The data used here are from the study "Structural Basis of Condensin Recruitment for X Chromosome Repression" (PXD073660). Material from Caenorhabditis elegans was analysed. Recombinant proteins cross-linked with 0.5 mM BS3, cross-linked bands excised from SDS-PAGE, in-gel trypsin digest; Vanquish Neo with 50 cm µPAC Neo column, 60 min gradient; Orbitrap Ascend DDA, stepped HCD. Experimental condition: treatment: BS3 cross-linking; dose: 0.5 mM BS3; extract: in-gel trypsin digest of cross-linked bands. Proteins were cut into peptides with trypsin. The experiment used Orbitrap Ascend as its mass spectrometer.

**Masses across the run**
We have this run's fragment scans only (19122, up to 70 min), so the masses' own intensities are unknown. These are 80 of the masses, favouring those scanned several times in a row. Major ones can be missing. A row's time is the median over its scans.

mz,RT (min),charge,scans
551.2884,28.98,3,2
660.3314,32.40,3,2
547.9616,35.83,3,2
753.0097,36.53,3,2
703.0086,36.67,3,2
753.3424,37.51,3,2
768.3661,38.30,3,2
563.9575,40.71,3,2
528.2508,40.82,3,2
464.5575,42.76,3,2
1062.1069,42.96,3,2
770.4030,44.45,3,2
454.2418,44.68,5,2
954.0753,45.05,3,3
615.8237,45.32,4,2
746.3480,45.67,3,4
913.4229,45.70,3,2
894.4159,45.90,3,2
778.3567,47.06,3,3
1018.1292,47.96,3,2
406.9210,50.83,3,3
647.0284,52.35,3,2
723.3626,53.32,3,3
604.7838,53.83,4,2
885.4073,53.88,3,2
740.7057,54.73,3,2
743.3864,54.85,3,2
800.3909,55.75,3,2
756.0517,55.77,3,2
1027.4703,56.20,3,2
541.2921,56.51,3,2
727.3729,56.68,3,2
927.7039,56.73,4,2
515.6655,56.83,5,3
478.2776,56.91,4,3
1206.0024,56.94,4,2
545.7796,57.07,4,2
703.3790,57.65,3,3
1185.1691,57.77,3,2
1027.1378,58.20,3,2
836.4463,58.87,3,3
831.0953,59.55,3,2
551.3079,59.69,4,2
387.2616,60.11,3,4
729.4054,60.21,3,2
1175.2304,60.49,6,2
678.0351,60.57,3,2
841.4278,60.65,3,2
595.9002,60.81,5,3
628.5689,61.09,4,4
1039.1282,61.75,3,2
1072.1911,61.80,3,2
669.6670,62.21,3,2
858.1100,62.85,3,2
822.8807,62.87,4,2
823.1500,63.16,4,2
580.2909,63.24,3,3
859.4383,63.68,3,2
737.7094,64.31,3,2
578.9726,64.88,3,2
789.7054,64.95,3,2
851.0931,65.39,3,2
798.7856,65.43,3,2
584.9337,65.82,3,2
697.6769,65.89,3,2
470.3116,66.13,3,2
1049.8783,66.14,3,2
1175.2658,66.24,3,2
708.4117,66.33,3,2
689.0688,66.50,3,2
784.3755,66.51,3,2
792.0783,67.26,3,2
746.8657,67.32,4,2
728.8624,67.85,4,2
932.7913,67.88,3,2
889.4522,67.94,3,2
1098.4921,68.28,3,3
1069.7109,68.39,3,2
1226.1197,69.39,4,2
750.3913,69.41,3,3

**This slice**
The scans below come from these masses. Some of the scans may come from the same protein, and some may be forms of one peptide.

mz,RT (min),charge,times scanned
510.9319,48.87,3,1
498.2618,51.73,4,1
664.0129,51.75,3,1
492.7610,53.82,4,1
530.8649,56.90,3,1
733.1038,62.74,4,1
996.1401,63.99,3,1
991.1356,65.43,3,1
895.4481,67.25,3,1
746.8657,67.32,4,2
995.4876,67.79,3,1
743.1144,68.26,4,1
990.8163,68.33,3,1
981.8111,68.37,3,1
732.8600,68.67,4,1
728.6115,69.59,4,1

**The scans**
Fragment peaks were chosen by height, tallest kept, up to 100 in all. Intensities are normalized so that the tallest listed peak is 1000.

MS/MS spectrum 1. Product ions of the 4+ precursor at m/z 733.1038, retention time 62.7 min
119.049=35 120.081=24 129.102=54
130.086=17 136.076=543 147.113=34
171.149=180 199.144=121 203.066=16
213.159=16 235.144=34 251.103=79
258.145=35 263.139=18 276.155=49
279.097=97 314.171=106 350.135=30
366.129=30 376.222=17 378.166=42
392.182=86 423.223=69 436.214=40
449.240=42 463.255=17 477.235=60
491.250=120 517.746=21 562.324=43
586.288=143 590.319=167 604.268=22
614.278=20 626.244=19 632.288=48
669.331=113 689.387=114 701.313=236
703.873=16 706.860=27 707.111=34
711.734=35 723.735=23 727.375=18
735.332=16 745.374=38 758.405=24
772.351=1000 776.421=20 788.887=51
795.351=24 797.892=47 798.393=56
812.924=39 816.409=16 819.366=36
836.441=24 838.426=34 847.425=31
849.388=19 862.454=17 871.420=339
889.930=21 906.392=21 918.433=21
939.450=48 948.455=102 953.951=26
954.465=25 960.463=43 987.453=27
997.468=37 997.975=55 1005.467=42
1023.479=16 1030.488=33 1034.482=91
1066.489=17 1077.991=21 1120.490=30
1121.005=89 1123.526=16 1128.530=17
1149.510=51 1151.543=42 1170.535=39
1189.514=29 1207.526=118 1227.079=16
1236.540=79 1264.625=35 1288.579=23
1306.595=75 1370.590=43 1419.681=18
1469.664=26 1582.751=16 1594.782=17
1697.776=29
Ion assignments: y1 +K at 147.113, y2 +E at 276.155, y3 +F at 423.223, y4 +Y at 586.288, y5 +D at 701.313, y6 +A at 772.351, y7 +V at 871.420, y7²⁺ at 436.214, y8 +Y at 1034.482, y8²⁺ at 517.746, y9 +D at 1149.510, y10 +S at 1236.540, y15²⁺ at 889.930, y17²⁺ +GA at 953.951, y18²⁺ +S at 997.468, y20²⁺ +SC[+57.0215] at 1121.005, y21²⁺ +V at 1170.535, y22²⁺ +L at 1227.079, b2 +VV at 199.144, b3 +D at 314.171, b4 +Y at 477.235, b5 +L at 590.319, b6 +V at 689.387, b7 +S at 776.421, b9 +C[+57.0215]S at 1023.479, b11 +GA at 1151.543, b12 +L at 1264.625, b15 +KDS at 1594.782, b15²⁺ at 797.892, b16²⁺ +V at 847.425, b18²⁺ +SD at 948.455, y1-H2O at 129.102, y1-NH3 at 130.086, y2-H2O at 258.145, y6-NH3²⁺ at 378.166, b7-H2O at 758.405, b8-H2O at 918.433, b9-H2O at 1005.467, b14-H2O²⁺ at 745.374, b15-H2O²⁺ at 788.887, b16-H2O²⁺ at 838.426, b18-H2O²⁺ at 939.450, a2 at 171.149, a4 at 449.240, a5 at 562.324, DS internal at 203.066, LV internal at 213.159, YV-CO internal at 235.144, DY-CO internal at 251.103, YV internal at 263.139, DY internal at 279.097, ADY internal at 350.135, SDY internal at 366.129, YLV internal at 376.222, DYL internal at 392.182, YLVS internal at 463.255, VDYL internal at 491.250, imm(F) at 120.081, imm(Y) at 136.076, b15²⁺ M+1 at 798.393, y18²⁺ M+1 at 997.975
First choice: VVDYLVSC[+57.0215]SGALKDSVSDYVADYFEK
Probability correct: 99%

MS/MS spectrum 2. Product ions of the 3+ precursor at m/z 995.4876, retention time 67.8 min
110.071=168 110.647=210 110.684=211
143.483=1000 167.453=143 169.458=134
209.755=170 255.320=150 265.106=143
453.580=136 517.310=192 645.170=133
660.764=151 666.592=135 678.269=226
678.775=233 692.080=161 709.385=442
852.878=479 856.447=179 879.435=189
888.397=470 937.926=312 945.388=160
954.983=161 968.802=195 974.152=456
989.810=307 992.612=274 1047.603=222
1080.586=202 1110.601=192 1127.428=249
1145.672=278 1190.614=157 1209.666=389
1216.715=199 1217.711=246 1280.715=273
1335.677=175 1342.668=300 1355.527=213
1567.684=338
Ion assignments: no assignments
First choice: unknown

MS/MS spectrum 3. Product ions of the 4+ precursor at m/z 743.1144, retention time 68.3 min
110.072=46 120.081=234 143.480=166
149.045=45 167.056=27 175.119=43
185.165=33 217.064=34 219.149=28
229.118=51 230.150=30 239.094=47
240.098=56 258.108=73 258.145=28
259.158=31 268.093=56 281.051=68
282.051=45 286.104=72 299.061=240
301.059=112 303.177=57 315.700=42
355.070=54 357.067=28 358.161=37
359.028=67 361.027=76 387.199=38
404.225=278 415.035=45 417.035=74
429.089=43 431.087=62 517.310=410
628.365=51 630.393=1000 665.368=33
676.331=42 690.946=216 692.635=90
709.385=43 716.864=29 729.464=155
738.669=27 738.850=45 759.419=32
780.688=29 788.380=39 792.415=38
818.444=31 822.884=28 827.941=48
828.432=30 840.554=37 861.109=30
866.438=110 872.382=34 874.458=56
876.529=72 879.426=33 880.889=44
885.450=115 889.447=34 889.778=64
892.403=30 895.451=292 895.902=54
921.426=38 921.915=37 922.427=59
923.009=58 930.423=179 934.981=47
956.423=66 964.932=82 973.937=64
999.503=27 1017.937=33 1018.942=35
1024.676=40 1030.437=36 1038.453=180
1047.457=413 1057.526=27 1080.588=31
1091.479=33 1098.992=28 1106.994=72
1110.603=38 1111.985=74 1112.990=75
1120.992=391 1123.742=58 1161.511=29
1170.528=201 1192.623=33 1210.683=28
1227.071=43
Ion assignments: y1 +R at 175.119, y2 +Q at 303.177, y3 +T at 404.225, y4 +L at 517.310, y4²⁺ at 259.158, y5 +I at 630.393, y5²⁺ at 315.700, y6 +V at 729.464, y7 +F at 876.529, y9 +SM[+15.9949] at 1110.603, y12²⁺ +HAV at 709.385, y23³⁺ at 866.438, y24³⁺ +S at 895.451, b2 +[+42.0106]-NE at 286.104, b16²⁺ at 880.889, b17²⁺ +V at 930.423, b18²⁺ +S at 973.937, b19²⁺ +M[+15.9949] at 1047.457, b20²⁺ +F at 1120.992, b21²⁺ +V at 1170.528, b21³⁺ at 780.688, b22²⁺ +I at 1227.071, y3-NH3 at 387.199, b2-H2O at 268.093, b16-NH3²⁺ at 872.382, b17-H2O²⁺ at 921.426, b17-NH3²⁺ at 921.915, b18-H2O²⁺ at 964.932, b19-H2O²⁺ at 1038.453, b20-H2O²⁺ at 1111.985, b21-H2O²⁺ at 1161.511, a2 at 258.108, prec-NH3⁴⁺ at 738.850, VE internal at 229.118, AVS internal at 258.145, imm(H) at 110.072, imm(F) at 120.081
First choice: [+42.0106]-NESGEDHSVDVELVHAVSM[+15.9949]FVILTQR
Probability correct: 80%
Next best: something else (confidence 20%)

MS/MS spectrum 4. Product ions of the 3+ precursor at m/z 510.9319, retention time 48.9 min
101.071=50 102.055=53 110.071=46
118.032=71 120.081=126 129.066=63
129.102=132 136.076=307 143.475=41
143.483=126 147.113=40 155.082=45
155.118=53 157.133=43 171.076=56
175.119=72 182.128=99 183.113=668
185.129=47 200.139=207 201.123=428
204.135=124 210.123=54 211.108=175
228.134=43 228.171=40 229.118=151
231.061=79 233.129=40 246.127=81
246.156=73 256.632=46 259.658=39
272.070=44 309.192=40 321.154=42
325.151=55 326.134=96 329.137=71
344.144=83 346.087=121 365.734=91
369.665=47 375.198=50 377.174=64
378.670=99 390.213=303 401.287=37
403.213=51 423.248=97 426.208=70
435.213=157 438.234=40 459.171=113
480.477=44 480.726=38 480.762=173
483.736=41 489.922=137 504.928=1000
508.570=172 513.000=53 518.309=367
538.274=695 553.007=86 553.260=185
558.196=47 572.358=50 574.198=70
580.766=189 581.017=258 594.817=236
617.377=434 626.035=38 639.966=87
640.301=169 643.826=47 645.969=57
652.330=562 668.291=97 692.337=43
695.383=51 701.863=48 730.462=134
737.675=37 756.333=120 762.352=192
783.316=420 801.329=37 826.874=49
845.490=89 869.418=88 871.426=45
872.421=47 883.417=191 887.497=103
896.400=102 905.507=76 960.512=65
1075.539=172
Ion assignments: y1 +K[+57.0215] at 204.135, y2 +W at 390.213, y3 +K at 518.309, y3²⁺ at 259.658, y4 +V at 617.377, y4²⁺ at 309.192, y5 +I at 730.462, y5²⁺ at 365.734, y6 +D at 845.490, y6²⁺ at 423.248, y7 +D at 960.512, y7²⁺ at 480.762, y8 +D at 1075.539, y8²⁺ at 538.274, y9²⁺ +L at 594.817, y10²⁺ +D at 652.330, y11²⁺ +V at 701.863, b2 +QV at 228.134, b7 at 801.329, b2-H2O at 210.123, b2-NH3 at 211.108, b3-H2O at 325.151, b3-NH3 at 326.134, b4-H2O at 438.234, b5-H2O at 553.260, b6-H2O at 668.291, b7-H2O at 783.316, b8-H2O at 896.400, a1 at 101.071, a2 at 200.139, prec-H2O³⁺ at 504.928, DL-CO internal at 201.123, VK internal at 228.171, DL internal at 229.118, DD internal at 231.061, DLD internal at 344.144, DDD internal at 346.087, DLDD internal at 459.171
First choice: QVDLDDDIVKWK[+57.0215]
Probability correct: 50%
Next best: QVDLDDDIVK[+57.0215]WK (confidence 5%); something else (confidence 45%)
Positional isomers that this scan does not fully resolve.

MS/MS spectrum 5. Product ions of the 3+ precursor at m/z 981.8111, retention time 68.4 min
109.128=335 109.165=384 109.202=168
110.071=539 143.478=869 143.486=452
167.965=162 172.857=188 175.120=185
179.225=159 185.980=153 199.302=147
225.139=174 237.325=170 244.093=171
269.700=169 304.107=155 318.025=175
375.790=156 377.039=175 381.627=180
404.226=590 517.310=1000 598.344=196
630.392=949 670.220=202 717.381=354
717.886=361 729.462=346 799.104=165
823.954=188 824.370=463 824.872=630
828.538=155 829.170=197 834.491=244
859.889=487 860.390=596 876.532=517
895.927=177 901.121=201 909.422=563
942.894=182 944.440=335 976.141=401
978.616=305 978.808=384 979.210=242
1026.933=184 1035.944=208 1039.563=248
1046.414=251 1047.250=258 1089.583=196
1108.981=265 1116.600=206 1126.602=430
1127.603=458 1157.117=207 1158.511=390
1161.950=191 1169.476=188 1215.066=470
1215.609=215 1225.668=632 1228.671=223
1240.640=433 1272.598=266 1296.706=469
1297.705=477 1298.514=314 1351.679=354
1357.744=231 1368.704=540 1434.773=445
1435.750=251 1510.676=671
Ion assignments: y1 +R at 175.120, y3 +TQ at 404.226, y4 +L at 517.310, y5 +I at 630.392, y6 +V at 729.462, y7 +F at 876.532, y8 +M[+31.9898] at 1039.563, y9 +S at 1126.602, y10 +V at 1225.668, y11 +A at 1296.706, y12²⁺ +H at 717.381, b2 +NE at 244.093, b11 at 1169.476, b12 +E at 1298.514, b14 +LV at 1510.676, b15²⁺ +H at 824.370, b16²⁺ +A at 859.889, b17²⁺ +V at 909.422, prec-NH3³⁺ at 976.141, imm(H) at 110.071, y12²⁺ M+1 at 717.886, b15²⁺ M+1 at 824.872, b16²⁺ M+1 at 860.390, y9 M+1 at 1127.603, y11 M+1 at 1297.705
First choice: NESGEDHSVDVELVHAVSM[+31.9898]FVILTQR
Probability correct: 90%

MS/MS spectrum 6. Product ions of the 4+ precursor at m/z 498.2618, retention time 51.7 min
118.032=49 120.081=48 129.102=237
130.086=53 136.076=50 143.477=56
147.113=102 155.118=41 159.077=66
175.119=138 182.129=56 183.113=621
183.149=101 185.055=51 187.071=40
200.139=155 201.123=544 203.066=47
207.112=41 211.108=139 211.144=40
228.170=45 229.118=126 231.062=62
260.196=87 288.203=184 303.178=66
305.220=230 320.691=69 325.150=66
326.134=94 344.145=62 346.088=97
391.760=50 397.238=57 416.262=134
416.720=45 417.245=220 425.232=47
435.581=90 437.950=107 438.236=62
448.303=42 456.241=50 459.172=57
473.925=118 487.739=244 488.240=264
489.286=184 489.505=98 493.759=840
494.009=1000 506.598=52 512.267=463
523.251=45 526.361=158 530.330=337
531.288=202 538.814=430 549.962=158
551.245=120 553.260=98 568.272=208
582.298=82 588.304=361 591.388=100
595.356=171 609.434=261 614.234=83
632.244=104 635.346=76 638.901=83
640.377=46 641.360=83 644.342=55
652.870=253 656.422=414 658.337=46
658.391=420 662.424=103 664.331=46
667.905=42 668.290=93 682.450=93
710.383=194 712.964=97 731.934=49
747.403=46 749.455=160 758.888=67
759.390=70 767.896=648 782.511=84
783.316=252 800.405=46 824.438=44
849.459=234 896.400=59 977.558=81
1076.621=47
Ion assignments: y1 +R at 175.119, y2 +Q at 303.178, y3 +I at 416.262, y4 +D at 531.288, y6 +W[+3.9949]K at 849.459, y6²⁺ at 425.232, y7 +K at 977.558, y8 +V at 1076.621, y8²⁺ at 538.814, y9²⁺ +I at 595.356, y9³⁺ at 397.238, y10²⁺ +D at 652.870, y10³⁺ at 435.581, y11²⁺ +D at 710.383, y11³⁺ at 473.925, y12²⁺ +D at 767.896, y12³⁺ at 512.267, y13²⁺ +L at 824.438, y13³⁺ at 549.962, y14³⁺ +D at 588.304, b4 at 456.241, y6-NH3²⁺ at 416.720, y12-H2O²⁺ at 758.888, y12-NH3²⁺ at 759.390, b2-NH3 at 211.108, b3-H2O at 325.150, b3-NH3 at 326.134, b4-H2O at 438.236, b5-H2O at 553.260, b6-H2O at 668.290, b7-H2O at 783.316, b8-H2O at 896.400, a2 at 200.139, prec-H2O⁴⁺ at 493.759, prec-NH3⁴⁺ at 494.009, DL-CO internal at 201.123, DD-CO internal at 203.066, VK internal at 228.170, DL internal at 229.118, DD internal at 231.062, DLD internal at 344.145, DDD internal at 346.088, DLDD internal at 459.172
First choice: QVDLDDDIVKW[+3.9949]KDIQR
Probability correct: 90%

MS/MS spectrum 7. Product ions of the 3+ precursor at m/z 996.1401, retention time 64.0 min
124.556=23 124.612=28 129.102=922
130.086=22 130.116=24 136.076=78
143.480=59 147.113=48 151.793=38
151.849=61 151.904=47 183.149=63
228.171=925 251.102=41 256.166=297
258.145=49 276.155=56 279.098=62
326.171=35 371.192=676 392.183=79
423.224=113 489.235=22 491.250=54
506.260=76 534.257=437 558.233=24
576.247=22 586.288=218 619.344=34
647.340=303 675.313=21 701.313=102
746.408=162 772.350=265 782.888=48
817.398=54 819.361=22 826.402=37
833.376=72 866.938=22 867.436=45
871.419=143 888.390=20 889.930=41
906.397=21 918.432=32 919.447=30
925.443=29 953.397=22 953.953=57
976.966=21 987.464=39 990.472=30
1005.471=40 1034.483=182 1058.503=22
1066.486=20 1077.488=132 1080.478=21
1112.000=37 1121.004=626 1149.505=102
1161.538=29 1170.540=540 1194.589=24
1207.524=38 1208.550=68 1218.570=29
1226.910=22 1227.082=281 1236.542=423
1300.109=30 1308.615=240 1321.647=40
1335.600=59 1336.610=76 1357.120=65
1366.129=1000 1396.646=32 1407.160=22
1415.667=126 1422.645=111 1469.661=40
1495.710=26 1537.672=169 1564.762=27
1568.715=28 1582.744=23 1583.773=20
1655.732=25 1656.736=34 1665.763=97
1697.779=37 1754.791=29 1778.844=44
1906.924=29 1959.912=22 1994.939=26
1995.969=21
Compared with scan 1, the neutral mass is about 57.01 Da heavier. The peaks in common include scan 1's y8, y9, y10, y15²⁺, y17²⁺, y20²⁺, y21²⁺ and y22²⁺. Shifted by that mass: scan 1's b3 to 371.192, b4 to 534.257, b5 to 647.340, b6 to 746.408, b11 to 1208.550.
Ion assignments: y1 +K at 147.113, y2 +E at 276.155, y3 +F at 423.224, y4 +Y at 586.288, y5 +D at 701.313, y6 +A at 772.350, y7 +V at 871.419, y8 +Y at 1034.483, y9 +D at 1149.505, y10 +S at 1236.542, y11 +V at 1335.600, y12 +S at 1422.645, y13 +D at 1537.672, y14 +K at 1665.763, y15 +L at 1778.844, y15²⁺ at 889.930, y16²⁺ +A at 925.443, y17 +G at 1906.924, y17²⁺ at 953.953, y19²⁺ +C[+57.0215]S at 1077.488, y20²⁺ +S at 1121.004, y21²⁺ +V at 1170.540, y22²⁺ +L at 1227.082, y23²⁺ +Y at 1308.615, y24²⁺ +D at 1366.129, y25²⁺ +V at 1415.667, b2 +[+57.0215]-VV at 256.166, b3 +D at 371.192, b4 +Y at 534.257, b5 +L at 647.340, b6 +V at 746.408, b11 at 1208.550, b12 +L at 1321.647, b14 +KD at 1564.762, b14²⁺ at 782.888, b15²⁺ +S at 826.402, b17²⁺ +VS at 919.447, b18²⁺ +D at 976.966, b19²⁺ +Y at 1058.503, y1-NH3 at 130.086, y2-H2O at 258.145, y20-H2O²⁺ at 1112.000, y21-H2O²⁺ at 1161.538, y22-NH3²⁺ at 1218.570, y23-NH3²⁺ at 1300.109, y24-H2O²⁺ at 1357.120, y25-NH3²⁺ at 1407.160, b15-H2O²⁺ at 817.398, b16-H2O²⁺ at 866.938, a1 at 129.102, a2 at 228.171, a4 at 506.260, a5 at 619.344, prec-NH3³⁺ at 990.472, DY-CO internal at 251.102, DY internal at 279.098, DYL internal at 392.183, VDYL internal at 491.250, imm(Y) at 136.076, y11 M+1 at 1336.610
First choice: [+57.0215]-VVDYLVSC[+57.0215]SGALKDSVSDYVADYFEK
Probability correct: 85%
Next best: something else (confidence 15%)

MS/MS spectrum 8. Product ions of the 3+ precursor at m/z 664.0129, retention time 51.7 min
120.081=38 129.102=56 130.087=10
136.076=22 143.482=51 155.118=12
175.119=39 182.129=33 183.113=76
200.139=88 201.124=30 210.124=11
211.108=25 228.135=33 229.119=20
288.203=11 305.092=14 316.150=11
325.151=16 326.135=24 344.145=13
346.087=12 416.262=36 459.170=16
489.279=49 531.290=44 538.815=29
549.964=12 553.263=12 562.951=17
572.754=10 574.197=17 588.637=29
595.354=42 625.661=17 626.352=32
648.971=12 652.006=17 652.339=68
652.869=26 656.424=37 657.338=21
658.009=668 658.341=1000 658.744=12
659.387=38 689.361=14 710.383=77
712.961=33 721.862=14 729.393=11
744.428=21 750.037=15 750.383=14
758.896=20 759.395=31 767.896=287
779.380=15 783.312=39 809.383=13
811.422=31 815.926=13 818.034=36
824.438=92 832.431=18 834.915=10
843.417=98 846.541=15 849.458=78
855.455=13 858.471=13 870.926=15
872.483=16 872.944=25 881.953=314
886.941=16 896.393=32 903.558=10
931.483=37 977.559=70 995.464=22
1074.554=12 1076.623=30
Same neutral mass as scan 6, in a different charge state and at about the same time. Recurring here: scan 6's y8, y8²⁺, y9²⁺, y10²⁺, y11²⁺, y12²⁺, y13²⁺ and y13³⁺.
Ion assignments: y1 +R at 175.119, y3 +IQ at 416.262, y4 +D at 531.290, y5 +K at 659.387, y6 +W[+3.9949] at 849.458, y7 +K at 977.559, y7²⁺ at 489.279, y8 +V at 1076.623, y8²⁺ at 538.815, y9²⁺ +I at 595.354, y10²⁺ +D at 652.869, y11²⁺ +D at 710.383, y12²⁺ +D at 767.896, y13²⁺ +L at 824.438, y13³⁺ at 549.964, y14²⁺ +D at 881.953, y15²⁺ +V at 931.483, b2 +QV at 228.135, y6-NH3 at 832.431, y12-H2O²⁺ at 758.896, y13-NH3²⁺ at 815.926, y14-H2O²⁺ at 872.944, b2-H2O at 210.124, b2-NH3 at 211.108, b3-H2O at 325.151, b3-NH3 at 326.135, b5-H2O at 553.263, b7-H2O at 783.312, b8-H2O at 896.393, b9-H2O at 995.464, b12-NH3²⁺ at 721.862, b13-NH3²⁺ at 779.380, a2 at 200.139, prec-H2O³⁺ at 658.009, prec-NH3³⁺ at 658.341, DL-CO internal at 201.124, DL internal at 229.119, DLD internal at 344.145, DDD internal at 346.087, DLDD internal at 459.170, y12-H2O²⁺ M+1 at 759.395
First choice: QVDLDDDIVKW[+3.9949]KDIQR
Probability correct: 90%

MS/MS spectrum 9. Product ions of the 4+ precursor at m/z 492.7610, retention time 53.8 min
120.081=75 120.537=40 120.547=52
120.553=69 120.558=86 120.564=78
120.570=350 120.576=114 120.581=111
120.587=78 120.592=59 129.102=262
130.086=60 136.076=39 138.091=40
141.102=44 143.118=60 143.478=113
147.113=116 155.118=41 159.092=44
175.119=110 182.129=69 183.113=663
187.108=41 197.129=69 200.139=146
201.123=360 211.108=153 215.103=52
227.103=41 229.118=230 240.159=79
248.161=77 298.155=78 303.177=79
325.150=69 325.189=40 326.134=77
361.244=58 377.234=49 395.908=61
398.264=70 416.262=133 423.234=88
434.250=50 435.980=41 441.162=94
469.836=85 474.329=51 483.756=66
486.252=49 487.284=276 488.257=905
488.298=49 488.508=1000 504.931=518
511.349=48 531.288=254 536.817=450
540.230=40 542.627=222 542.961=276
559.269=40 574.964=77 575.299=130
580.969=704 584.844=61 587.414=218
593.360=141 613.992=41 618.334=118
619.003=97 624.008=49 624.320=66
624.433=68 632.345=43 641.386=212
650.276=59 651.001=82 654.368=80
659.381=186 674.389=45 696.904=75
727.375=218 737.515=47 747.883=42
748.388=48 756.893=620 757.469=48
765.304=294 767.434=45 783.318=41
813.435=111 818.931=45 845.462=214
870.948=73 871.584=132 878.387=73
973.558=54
Ion assignments: y1 +R at 175.119, y2 +Q at 303.177, y3 +I at 416.262, y4 +D at 531.288, y5 +K at 659.381, y6 +W at 845.462, y6²⁺ at 423.234, y7 +K at 973.558, y7²⁺ at 487.284, y7³⁺ at 325.189, y8²⁺ +V at 536.817, y9²⁺ +I at 593.360, y9³⁺ at 395.908, y10³⁺ +D at 434.250, y12²⁺ +D[-18.0106]D at 756.893, y12³⁺ at 504.931, y13²⁺ +L at 813.435, y13³⁺ at 542.627, y14²⁺ +D at 870.948, y14³⁺ at 580.969, y14⁴⁺ at 435.980, y15³⁺ +V at 613.992, b7 at 783.318, y9-NH3²⁺ at 584.844, y12-H2O²⁺ at 747.883, b2-NH3 at 211.108, b3-H2O at 325.150, b3-NH3 at 326.134, b6-H2O at 650.276, b7-H2O at 765.304, b8-H2O at 878.387, a2 at 200.139, prec-H2O⁴⁺ at 488.257, prec-NH3⁴⁺ at 488.508, VD-CO internal at 187.108, DL-CO internal at 201.123, VD internal at 215.103, DL internal at 229.118, DLD[-18.0106]D internal at 441.162, imm(W) at 159.092, y13³⁺ M+1 at 542.961, y12-H2O²⁺ M+1 at 748.388
First choice: QVDLD[-18.0106]DDIVKWKDIQR
Probability correct: 40%
Next best: QVDLDD[-18.0106]DIVKWKDIQR (confidence 40%); QVDLDDD[-18.0106]IVKWKDIQR (confidence 10%)
Positional isomers that this scan does not fully resolve.

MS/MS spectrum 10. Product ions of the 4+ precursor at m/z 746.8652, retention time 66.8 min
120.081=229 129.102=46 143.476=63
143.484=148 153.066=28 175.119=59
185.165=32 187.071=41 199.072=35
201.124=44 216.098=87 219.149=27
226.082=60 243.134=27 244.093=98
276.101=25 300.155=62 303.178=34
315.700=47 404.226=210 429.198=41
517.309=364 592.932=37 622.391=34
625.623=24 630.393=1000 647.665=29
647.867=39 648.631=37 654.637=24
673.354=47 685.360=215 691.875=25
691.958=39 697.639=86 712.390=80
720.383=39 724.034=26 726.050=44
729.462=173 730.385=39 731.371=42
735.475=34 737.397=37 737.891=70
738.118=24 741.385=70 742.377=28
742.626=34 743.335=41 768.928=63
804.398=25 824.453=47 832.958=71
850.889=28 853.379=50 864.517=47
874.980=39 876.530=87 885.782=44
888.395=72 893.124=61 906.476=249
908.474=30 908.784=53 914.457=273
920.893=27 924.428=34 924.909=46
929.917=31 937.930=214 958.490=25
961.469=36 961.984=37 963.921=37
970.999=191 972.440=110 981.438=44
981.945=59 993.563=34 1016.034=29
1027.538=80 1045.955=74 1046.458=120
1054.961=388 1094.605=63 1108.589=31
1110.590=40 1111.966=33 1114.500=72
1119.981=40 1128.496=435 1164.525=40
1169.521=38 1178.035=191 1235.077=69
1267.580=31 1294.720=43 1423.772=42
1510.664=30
Against scan 5, the neutral mass is about 41.02 Da heavier. Recurring here: that scan's b2, b14, y1, y3, y4, y5, y6 and y7. Moved by the same mass, divided by the ion's charge: that scan's y12²⁺ to 737.891.
Ion assignments: y1 +R at 175.119, y2 +Q at 303.178, y3 +T at 404.226, y4 +L at 517.309, y5 +I at 630.393, y5²⁺ at 315.700, y6 +V at 729.462, y7 +F at 876.530, y9 +SM[+15.9949] at 1110.590, y12²⁺ +H[+57.0215]AV at 737.891, y19²⁺ at 1108.589, y24³⁺ at 914.457, b2 +NE at 244.093, b14 at 1510.664, b16²⁺ +H[+57.0215]A at 888.395, b17²⁺ +V at 937.930, b17³⁺ at 625.623, b18²⁺ +S at 981.438, b18³⁺ at 654.637, b19²⁺ +M[+15.9949] at 1054.961, b20²⁺ +F at 1128.496, b21²⁺ +V at 1178.035, b2-H2O at 226.082, b18-H2O²⁺ at 972.440, b19-H2O²⁺ at 1045.955, b19-NH3²⁺ at 1046.458, b20-NH3²⁺ at 1119.981, b21-NH3²⁺ at 1169.521, a2 at 216.098, GE internal at 187.071, EL internal at 243.134, imm(F) at 120.081, b18²⁺ M+1 at 981.945
First choice: NESGEDHSVDVELVH[+57.0215]AVSM[+15.9949]FVILTQR
Probability correct: 70%
Next best: something else (confidence 30%)

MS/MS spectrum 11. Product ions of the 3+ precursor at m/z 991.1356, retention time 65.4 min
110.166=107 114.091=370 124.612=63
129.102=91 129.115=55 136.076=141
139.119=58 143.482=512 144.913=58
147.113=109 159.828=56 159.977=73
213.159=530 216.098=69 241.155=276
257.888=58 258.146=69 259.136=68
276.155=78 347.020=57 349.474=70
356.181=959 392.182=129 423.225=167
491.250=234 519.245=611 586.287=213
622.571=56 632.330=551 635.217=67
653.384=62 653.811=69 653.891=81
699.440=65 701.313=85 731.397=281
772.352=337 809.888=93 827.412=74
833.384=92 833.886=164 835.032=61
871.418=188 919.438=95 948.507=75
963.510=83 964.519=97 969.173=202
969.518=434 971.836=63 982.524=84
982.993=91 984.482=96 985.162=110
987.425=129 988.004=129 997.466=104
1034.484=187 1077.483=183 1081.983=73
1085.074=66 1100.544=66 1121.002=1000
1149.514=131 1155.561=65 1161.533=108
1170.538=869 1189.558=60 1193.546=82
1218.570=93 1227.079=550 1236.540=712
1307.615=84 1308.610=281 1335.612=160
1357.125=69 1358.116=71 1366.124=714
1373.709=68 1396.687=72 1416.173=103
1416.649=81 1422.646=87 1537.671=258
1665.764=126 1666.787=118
Compared with scan 7, the neutral mass is about 15.01 Da lighter. Shared peaks include scan 7's y13, y14, y19²⁺, y20²⁺, y21²⁺, y22²⁺, y23²⁺ and y24²⁺. Shifted by that mass: that scan's b2 to 241.155, b3 to 356.181, b4 to 519.245, b5 to 632.330, b6 to 731.397.
Ion assignments: y1 +K at 147.113, y2 +E at 276.155, y3 +F at 423.225, y4 +Y at 586.287, y5 +D at 701.313, y6 +A at 772.352, y7 +V at 871.418, y8 +Y at 1034.484, y9 +D at 1149.514, y10 +S at 1236.540, y11 +V at 1335.612, y12 +S at 1422.646, y13 +D at 1537.671, y14 +K at 1665.764, y14²⁺ at 833.384, y18²⁺ at 997.466, y19²⁺ +C[+57.0215] at 1077.483, y20²⁺ +S at 1121.002, y21²⁺ +V at 1170.538, y22²⁺ +L at 1227.079, y23²⁺ +Y at 1308.610, y24²⁺ +D at 1366.124, b2 +[+42.0106]-VV at 241.155, b3 +D at 356.181, b4 +Y at 519.245, b5 +L at 632.330, b6 +V at 731.397, b11 at 1193.546, y1-H2O at 129.102, y2-H2O at 258.146, y21-H2O²⁺ at 1161.533, y22-NH3²⁺ at 1218.570, y24-H2O²⁺ at 1357.125, b15-H2O²⁺ at 809.888, a1 at 114.091, a2 at 213.159, a4 at 491.250, SGA internal at 216.098, DYL internal at 392.182, imm(Y) at 136.076, y14²⁺ M+1 at 833.886
First choice: [+42.0106]-VVDYLVSC[+57.0215]SGALKDSVSDYVADYFEK
Probability correct: 85%
Next best: something else (confidence 15%)

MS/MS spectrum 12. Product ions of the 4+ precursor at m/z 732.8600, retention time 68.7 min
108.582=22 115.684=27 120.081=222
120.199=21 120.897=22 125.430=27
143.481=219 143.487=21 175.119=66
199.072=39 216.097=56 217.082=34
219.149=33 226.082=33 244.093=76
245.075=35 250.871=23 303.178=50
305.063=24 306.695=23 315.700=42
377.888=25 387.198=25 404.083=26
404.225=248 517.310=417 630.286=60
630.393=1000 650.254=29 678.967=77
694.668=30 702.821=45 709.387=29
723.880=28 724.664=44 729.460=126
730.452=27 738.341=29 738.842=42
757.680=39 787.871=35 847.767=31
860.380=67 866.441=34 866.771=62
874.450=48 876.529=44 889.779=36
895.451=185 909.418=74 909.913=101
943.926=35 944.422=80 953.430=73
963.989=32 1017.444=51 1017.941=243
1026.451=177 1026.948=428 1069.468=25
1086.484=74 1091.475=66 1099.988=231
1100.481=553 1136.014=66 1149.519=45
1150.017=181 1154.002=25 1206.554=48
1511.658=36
Against scan 5, this peptide measures about 15.00 Da lighter. Recurring here: that scan's y1, y3, y4, y5, y6 and y7.
Ion assignments: y1 +R at 175.119, y2 +Q at 303.178, y3 +T at 404.225, y4 +L at 517.310, y5 +I at 630.393, y5²⁺ at 315.700, y6 +V at 729.460, y7 +F at 876.529, y12²⁺ at 709.387, y23³⁺ at 866.441, y24³⁺ +S at 895.451, b2 +N[+0.9840]E at 245.075, b12²⁺ at 650.254, b14 +LV at 1511.658, b16²⁺ +HA at 860.380, b17²⁺ +V at 909.913, b18²⁺ +S at 953.430, b19²⁺ +M[+15.9949] at 1026.948, b20²⁺ +F at 1100.481, b21²⁺ +V at 1150.017, b22²⁺ +I at 1206.554, y3-NH3 at 387.198, y5-H2O²⁺ at 306.695, b18-H2O²⁺ at 944.422, b19-H2O²⁺ at 1017.941, b20-H2O²⁺ at 1091.475, a2 at 217.082, imm(F) at 120.081, y23³⁺ M+1 at 866.771
First choice: N[+0.9840]ESGEDHSVDVELVHAVSM[+15.9949]FVILTQR
Probability correct: 60%
Next best: something else (confidence 40%)

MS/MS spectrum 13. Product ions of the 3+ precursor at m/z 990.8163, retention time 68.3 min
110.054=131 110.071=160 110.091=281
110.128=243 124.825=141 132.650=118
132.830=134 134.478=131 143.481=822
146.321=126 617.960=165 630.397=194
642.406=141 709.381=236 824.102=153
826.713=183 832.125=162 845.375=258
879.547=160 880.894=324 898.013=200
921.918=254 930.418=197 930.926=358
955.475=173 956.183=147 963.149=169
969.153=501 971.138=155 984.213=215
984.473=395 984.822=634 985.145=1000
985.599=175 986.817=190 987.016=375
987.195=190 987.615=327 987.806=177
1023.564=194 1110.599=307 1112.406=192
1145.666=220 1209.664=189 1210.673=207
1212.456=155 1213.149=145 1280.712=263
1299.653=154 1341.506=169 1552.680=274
Ion assignments: no assignments
First choice: none found

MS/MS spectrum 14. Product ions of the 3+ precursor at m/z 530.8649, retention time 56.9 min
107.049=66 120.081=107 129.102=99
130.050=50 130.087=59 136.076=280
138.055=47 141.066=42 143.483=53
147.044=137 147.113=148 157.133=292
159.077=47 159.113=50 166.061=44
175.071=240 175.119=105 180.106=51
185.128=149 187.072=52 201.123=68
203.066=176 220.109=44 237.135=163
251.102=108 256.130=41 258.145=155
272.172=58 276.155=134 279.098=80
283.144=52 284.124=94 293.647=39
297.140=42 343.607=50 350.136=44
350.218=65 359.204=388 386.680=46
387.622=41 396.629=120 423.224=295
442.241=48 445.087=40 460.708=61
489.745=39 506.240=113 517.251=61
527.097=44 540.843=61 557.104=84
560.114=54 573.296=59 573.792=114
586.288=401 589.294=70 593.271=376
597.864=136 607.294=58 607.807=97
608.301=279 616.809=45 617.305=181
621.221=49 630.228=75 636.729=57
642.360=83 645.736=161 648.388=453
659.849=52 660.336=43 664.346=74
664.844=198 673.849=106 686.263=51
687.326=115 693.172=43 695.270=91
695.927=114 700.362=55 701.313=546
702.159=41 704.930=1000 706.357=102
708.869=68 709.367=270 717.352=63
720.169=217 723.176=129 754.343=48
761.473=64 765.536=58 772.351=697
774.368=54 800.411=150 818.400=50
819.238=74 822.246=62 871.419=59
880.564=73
Against scan 1, the neutral mass is about 1338.81 Da lighter. Recurring here: that scan's y1, y2, y3, y4, y5, y6 and y7.
Ion assignments: y1 +K at 147.113, y2 +E at 276.155, y3 +F at 423.224, y4 +Y at 586.288, y4²⁺ at 293.647, y5 +D at 701.313, y6 +A at 772.351, y6²⁺ at 386.680, y7 +V at 871.419, b2 +DS at 203.066, b5 +VSD[+52.9115] at 557.104, b6 +Y at 720.169, b7 +V at 819.238, y1-H2O at 129.102, y1-NH3 at 130.087, y2-H2O at 258.145, y6-H2O at 754.343, b3-H2O at 284.124, b6-H2O at 702.159, a2 at 175.071, ADY internal at 350.136, imm(F) at 120.081, imm(Y) at 136.076
First choice: DSVSDYVADYFEK plus an iron(III) ion in place of three protons (+52.911 Da), site not determined
Probability correct: 90%

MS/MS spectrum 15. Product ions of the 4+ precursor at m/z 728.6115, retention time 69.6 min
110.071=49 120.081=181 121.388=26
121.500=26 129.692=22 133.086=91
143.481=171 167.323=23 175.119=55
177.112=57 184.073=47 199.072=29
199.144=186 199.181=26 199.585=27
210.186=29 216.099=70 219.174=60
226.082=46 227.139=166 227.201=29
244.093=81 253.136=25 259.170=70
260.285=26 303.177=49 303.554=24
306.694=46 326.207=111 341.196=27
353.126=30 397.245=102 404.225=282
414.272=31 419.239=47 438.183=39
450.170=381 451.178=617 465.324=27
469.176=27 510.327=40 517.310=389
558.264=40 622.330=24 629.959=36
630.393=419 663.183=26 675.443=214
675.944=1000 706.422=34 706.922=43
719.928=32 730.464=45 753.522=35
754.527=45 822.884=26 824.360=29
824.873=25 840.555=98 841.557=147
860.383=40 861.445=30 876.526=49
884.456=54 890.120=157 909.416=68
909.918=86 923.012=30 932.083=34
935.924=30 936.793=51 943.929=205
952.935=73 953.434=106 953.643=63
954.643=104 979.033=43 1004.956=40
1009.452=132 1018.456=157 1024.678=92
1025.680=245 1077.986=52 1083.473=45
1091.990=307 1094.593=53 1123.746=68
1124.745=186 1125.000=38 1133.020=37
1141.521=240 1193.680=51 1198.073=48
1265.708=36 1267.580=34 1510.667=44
Against scan 5, the neutral mass is about 31.99 Da lighter. Recurring here: that scan's b14, b15²⁺, b17²⁺, y1, y3, y4, y5 and y7. Shifted by that mass: that scan's y10 to 1193.680.
Ion assignments: y1 +R at 175.119, y2 +Q at 303.177, y3 +T at 404.225, y4 +L at 517.310, y5 +I at 630.393, y7 +FV at 876.526, y10 +VSM at 1193.680, y17²⁺ at 979.033, y24³⁺ at 890.120, b2 +NE at 244.093, b14 at 1510.667, b15²⁺ +H at 824.360, b17²⁺ +AV at 909.416, b18²⁺ +S at 952.935, b19²⁺ +M at 1018.456, b20²⁺ +F at 1091.990, b21²⁺ +V at 1141.521, b22²⁺ +I at 1198.073, y5-H2O²⁺ at 306.694, b2-H2O at 226.082, b18-H2O²⁺ at 943.929, b19-H2O²⁺ at 1009.452, b20-NH3²⁺ at 1083.473, b21-NH3²⁺ at 1133.020, a2 at 216.099, imm(H) at 110.071, imm(F) at 120.081, b17²⁺ M+1 at 909.918, b18²⁺ M+1 at 953.434
First choice: NESGEDHSVDVELVHAVSMFVILTQR
Probability correct: 99%

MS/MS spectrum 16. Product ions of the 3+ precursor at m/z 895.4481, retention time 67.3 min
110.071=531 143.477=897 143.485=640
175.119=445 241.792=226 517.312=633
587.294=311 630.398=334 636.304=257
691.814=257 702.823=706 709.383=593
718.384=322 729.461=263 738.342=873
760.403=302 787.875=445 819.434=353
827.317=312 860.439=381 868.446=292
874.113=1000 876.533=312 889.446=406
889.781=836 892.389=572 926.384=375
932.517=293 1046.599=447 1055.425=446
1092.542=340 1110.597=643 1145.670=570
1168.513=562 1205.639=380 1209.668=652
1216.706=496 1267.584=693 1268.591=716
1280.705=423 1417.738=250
Compared with scan 15, the neutral mass is about 227.09 Da lighter. Recurring here: that scan's y1, y4, y5 and y7.
Ion assignments: y1 +R at 175.119, y4 +LTQ at 517.312, y5 +I at 630.398, y6 +V at 729.461, y7 +F at 876.533, y9 +SM[+15.9949] at 1110.597, y10 +V at 1209.668, y11 +A at 1280.705, y12²⁺ +H at 709.383, b8 at 827.317, b9 +V at 926.384, b10 +E at 1055.425, b11 +L at 1168.513, b12 +V at 1267.584, b13²⁺ +H at 702.823, b14²⁺ +A at 738.342, b15²⁺ +V at 787.875, y9-CH4SO at 1046.599, y10-CH4SO at 1145.670, y11-CH4SO at 1216.706, prec-CH4SO³⁺ at 874.113, prec-H2O³⁺ at 889.446, prec-NH3³⁺ at 889.781, imm(H) at 110.071, b12 M+1 at 1268.591
First choice: SGEDHSVDVELVHAVSM[+15.9949]FVILTQR
Probability correct: 99%

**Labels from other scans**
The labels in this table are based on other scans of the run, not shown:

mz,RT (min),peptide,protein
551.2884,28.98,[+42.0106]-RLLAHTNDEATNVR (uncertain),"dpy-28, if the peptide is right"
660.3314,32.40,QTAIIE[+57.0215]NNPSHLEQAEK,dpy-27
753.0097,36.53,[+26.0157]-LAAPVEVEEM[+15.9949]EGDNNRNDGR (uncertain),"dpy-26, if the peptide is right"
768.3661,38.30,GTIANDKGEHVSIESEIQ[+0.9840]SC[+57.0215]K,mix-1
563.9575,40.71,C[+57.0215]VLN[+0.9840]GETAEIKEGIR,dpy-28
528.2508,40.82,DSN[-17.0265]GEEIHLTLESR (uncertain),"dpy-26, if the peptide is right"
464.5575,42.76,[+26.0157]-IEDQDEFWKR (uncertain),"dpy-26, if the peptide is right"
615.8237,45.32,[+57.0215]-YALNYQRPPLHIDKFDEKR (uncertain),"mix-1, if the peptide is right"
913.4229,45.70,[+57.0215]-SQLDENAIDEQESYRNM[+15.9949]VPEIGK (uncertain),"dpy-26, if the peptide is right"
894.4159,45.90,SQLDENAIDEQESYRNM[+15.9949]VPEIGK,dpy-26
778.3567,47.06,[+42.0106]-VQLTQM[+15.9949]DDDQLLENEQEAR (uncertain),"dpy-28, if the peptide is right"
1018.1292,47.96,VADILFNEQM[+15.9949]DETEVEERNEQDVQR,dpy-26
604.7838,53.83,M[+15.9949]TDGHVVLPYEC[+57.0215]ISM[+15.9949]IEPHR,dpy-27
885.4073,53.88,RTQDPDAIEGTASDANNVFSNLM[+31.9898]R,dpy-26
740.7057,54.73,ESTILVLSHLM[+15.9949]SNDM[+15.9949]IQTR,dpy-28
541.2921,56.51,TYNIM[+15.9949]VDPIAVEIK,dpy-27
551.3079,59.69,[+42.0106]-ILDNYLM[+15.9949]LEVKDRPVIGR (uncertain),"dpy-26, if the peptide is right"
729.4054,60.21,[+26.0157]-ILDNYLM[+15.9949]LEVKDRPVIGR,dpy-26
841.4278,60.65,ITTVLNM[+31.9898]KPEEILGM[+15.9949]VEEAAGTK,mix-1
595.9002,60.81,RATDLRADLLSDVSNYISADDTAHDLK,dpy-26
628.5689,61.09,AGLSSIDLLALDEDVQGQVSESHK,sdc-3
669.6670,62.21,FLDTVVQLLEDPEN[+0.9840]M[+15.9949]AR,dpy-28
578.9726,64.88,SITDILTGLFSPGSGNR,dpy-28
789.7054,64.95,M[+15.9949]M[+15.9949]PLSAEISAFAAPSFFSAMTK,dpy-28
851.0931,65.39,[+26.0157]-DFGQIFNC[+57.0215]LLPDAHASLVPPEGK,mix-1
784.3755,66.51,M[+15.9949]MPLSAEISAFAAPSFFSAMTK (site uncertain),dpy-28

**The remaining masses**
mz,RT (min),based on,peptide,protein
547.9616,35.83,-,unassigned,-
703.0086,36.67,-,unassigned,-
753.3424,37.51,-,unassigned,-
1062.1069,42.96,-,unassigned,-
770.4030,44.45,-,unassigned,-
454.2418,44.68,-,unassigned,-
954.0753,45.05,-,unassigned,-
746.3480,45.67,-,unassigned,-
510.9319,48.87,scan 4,QVDLDDDIVKWK[+57.0215] (uncertain),"dpy-28, if the peptide is right"
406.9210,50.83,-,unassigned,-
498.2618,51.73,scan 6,QVDLDDDIVKW[+3.9949]KDIQR,dpy-28
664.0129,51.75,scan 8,QVDLDDDIVKW[+3.9949]KDIQR,dpy-28
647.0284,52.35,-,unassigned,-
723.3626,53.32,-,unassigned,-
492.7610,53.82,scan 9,QVDLD[-18.0106]DDIVKWKDIQR (site uncertain),dpy-28
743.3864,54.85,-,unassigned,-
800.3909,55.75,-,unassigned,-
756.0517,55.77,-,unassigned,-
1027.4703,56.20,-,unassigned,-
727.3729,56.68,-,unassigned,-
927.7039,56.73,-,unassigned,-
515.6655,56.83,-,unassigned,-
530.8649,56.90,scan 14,DSVSDYVADYFEK with an iron(III) ion in place of three protons (+52.911 Da) (unlocalised),dpy-28
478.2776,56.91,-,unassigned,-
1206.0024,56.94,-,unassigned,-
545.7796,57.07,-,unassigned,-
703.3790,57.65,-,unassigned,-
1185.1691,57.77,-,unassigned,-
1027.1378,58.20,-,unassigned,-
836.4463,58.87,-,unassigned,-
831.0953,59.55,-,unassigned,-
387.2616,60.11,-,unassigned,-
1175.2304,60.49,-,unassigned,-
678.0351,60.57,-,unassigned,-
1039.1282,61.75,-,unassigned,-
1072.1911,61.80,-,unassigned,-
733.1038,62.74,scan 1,VVDYLVSC[+57.0215]SGALKDSVSDYVADYFEK,dpy-28
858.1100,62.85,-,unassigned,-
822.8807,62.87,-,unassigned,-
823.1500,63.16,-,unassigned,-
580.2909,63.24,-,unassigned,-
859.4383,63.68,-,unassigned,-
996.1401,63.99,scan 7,[+57.0215]-VVDYLVSC[+57.0215]SGALKDSVSDYVADYFEK,dpy-28
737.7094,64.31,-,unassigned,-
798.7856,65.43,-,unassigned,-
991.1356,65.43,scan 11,[+42.0106]-VVDYLVSC[+57.0215]SGALKDSVSDYVADYFEK,dpy-28
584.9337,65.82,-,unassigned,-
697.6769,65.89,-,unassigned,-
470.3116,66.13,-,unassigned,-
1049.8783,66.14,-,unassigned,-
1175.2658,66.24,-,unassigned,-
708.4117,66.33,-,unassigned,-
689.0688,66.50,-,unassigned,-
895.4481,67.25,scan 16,SGEDHSVDVELVHAVSM[+15.9949]FVILTQR,dpy-28
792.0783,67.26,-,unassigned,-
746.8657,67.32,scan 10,NESGEDHSVDVELVH[+57.0215]AVSM[+15.9949]FVILTQR (uncertain),"dpy-28, if the peptide is right"
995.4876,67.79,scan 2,unassigned,-
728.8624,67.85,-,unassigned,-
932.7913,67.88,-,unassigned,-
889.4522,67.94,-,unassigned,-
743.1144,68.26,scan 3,[+42.0106]-NESGEDHSVDVELVHAVSM[+15.9949]FVILTQR (uncertain),"dpy-28, if the peptide is right"
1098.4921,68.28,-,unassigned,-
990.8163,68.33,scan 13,unassigned,-
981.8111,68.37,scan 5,NESGEDHSVDVELVHAVSM[+31.9898]FVILTQR,dpy-28
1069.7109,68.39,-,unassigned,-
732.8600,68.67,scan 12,N[+0.9840]ESGEDHSVDVELVHAVSM[+15.9949]FVILTQR (uncertain),"dpy-28, if the peptide is right"
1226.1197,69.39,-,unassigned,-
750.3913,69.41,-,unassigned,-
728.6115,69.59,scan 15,NESGEDHSVDVELVHAVSMFVILTQR,dpy-28

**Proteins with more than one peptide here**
- Scans 1, 5, 6, 7, 8, 9, 11, 14, 15 and 16: 5 peptides of Condensin complex subunit 1 (dpy-28, Q9U2M1). These scans cover residues 109-160 and 190-205 of its 1499 residues. Scans 3, 4, 10 and 12 may belong here too.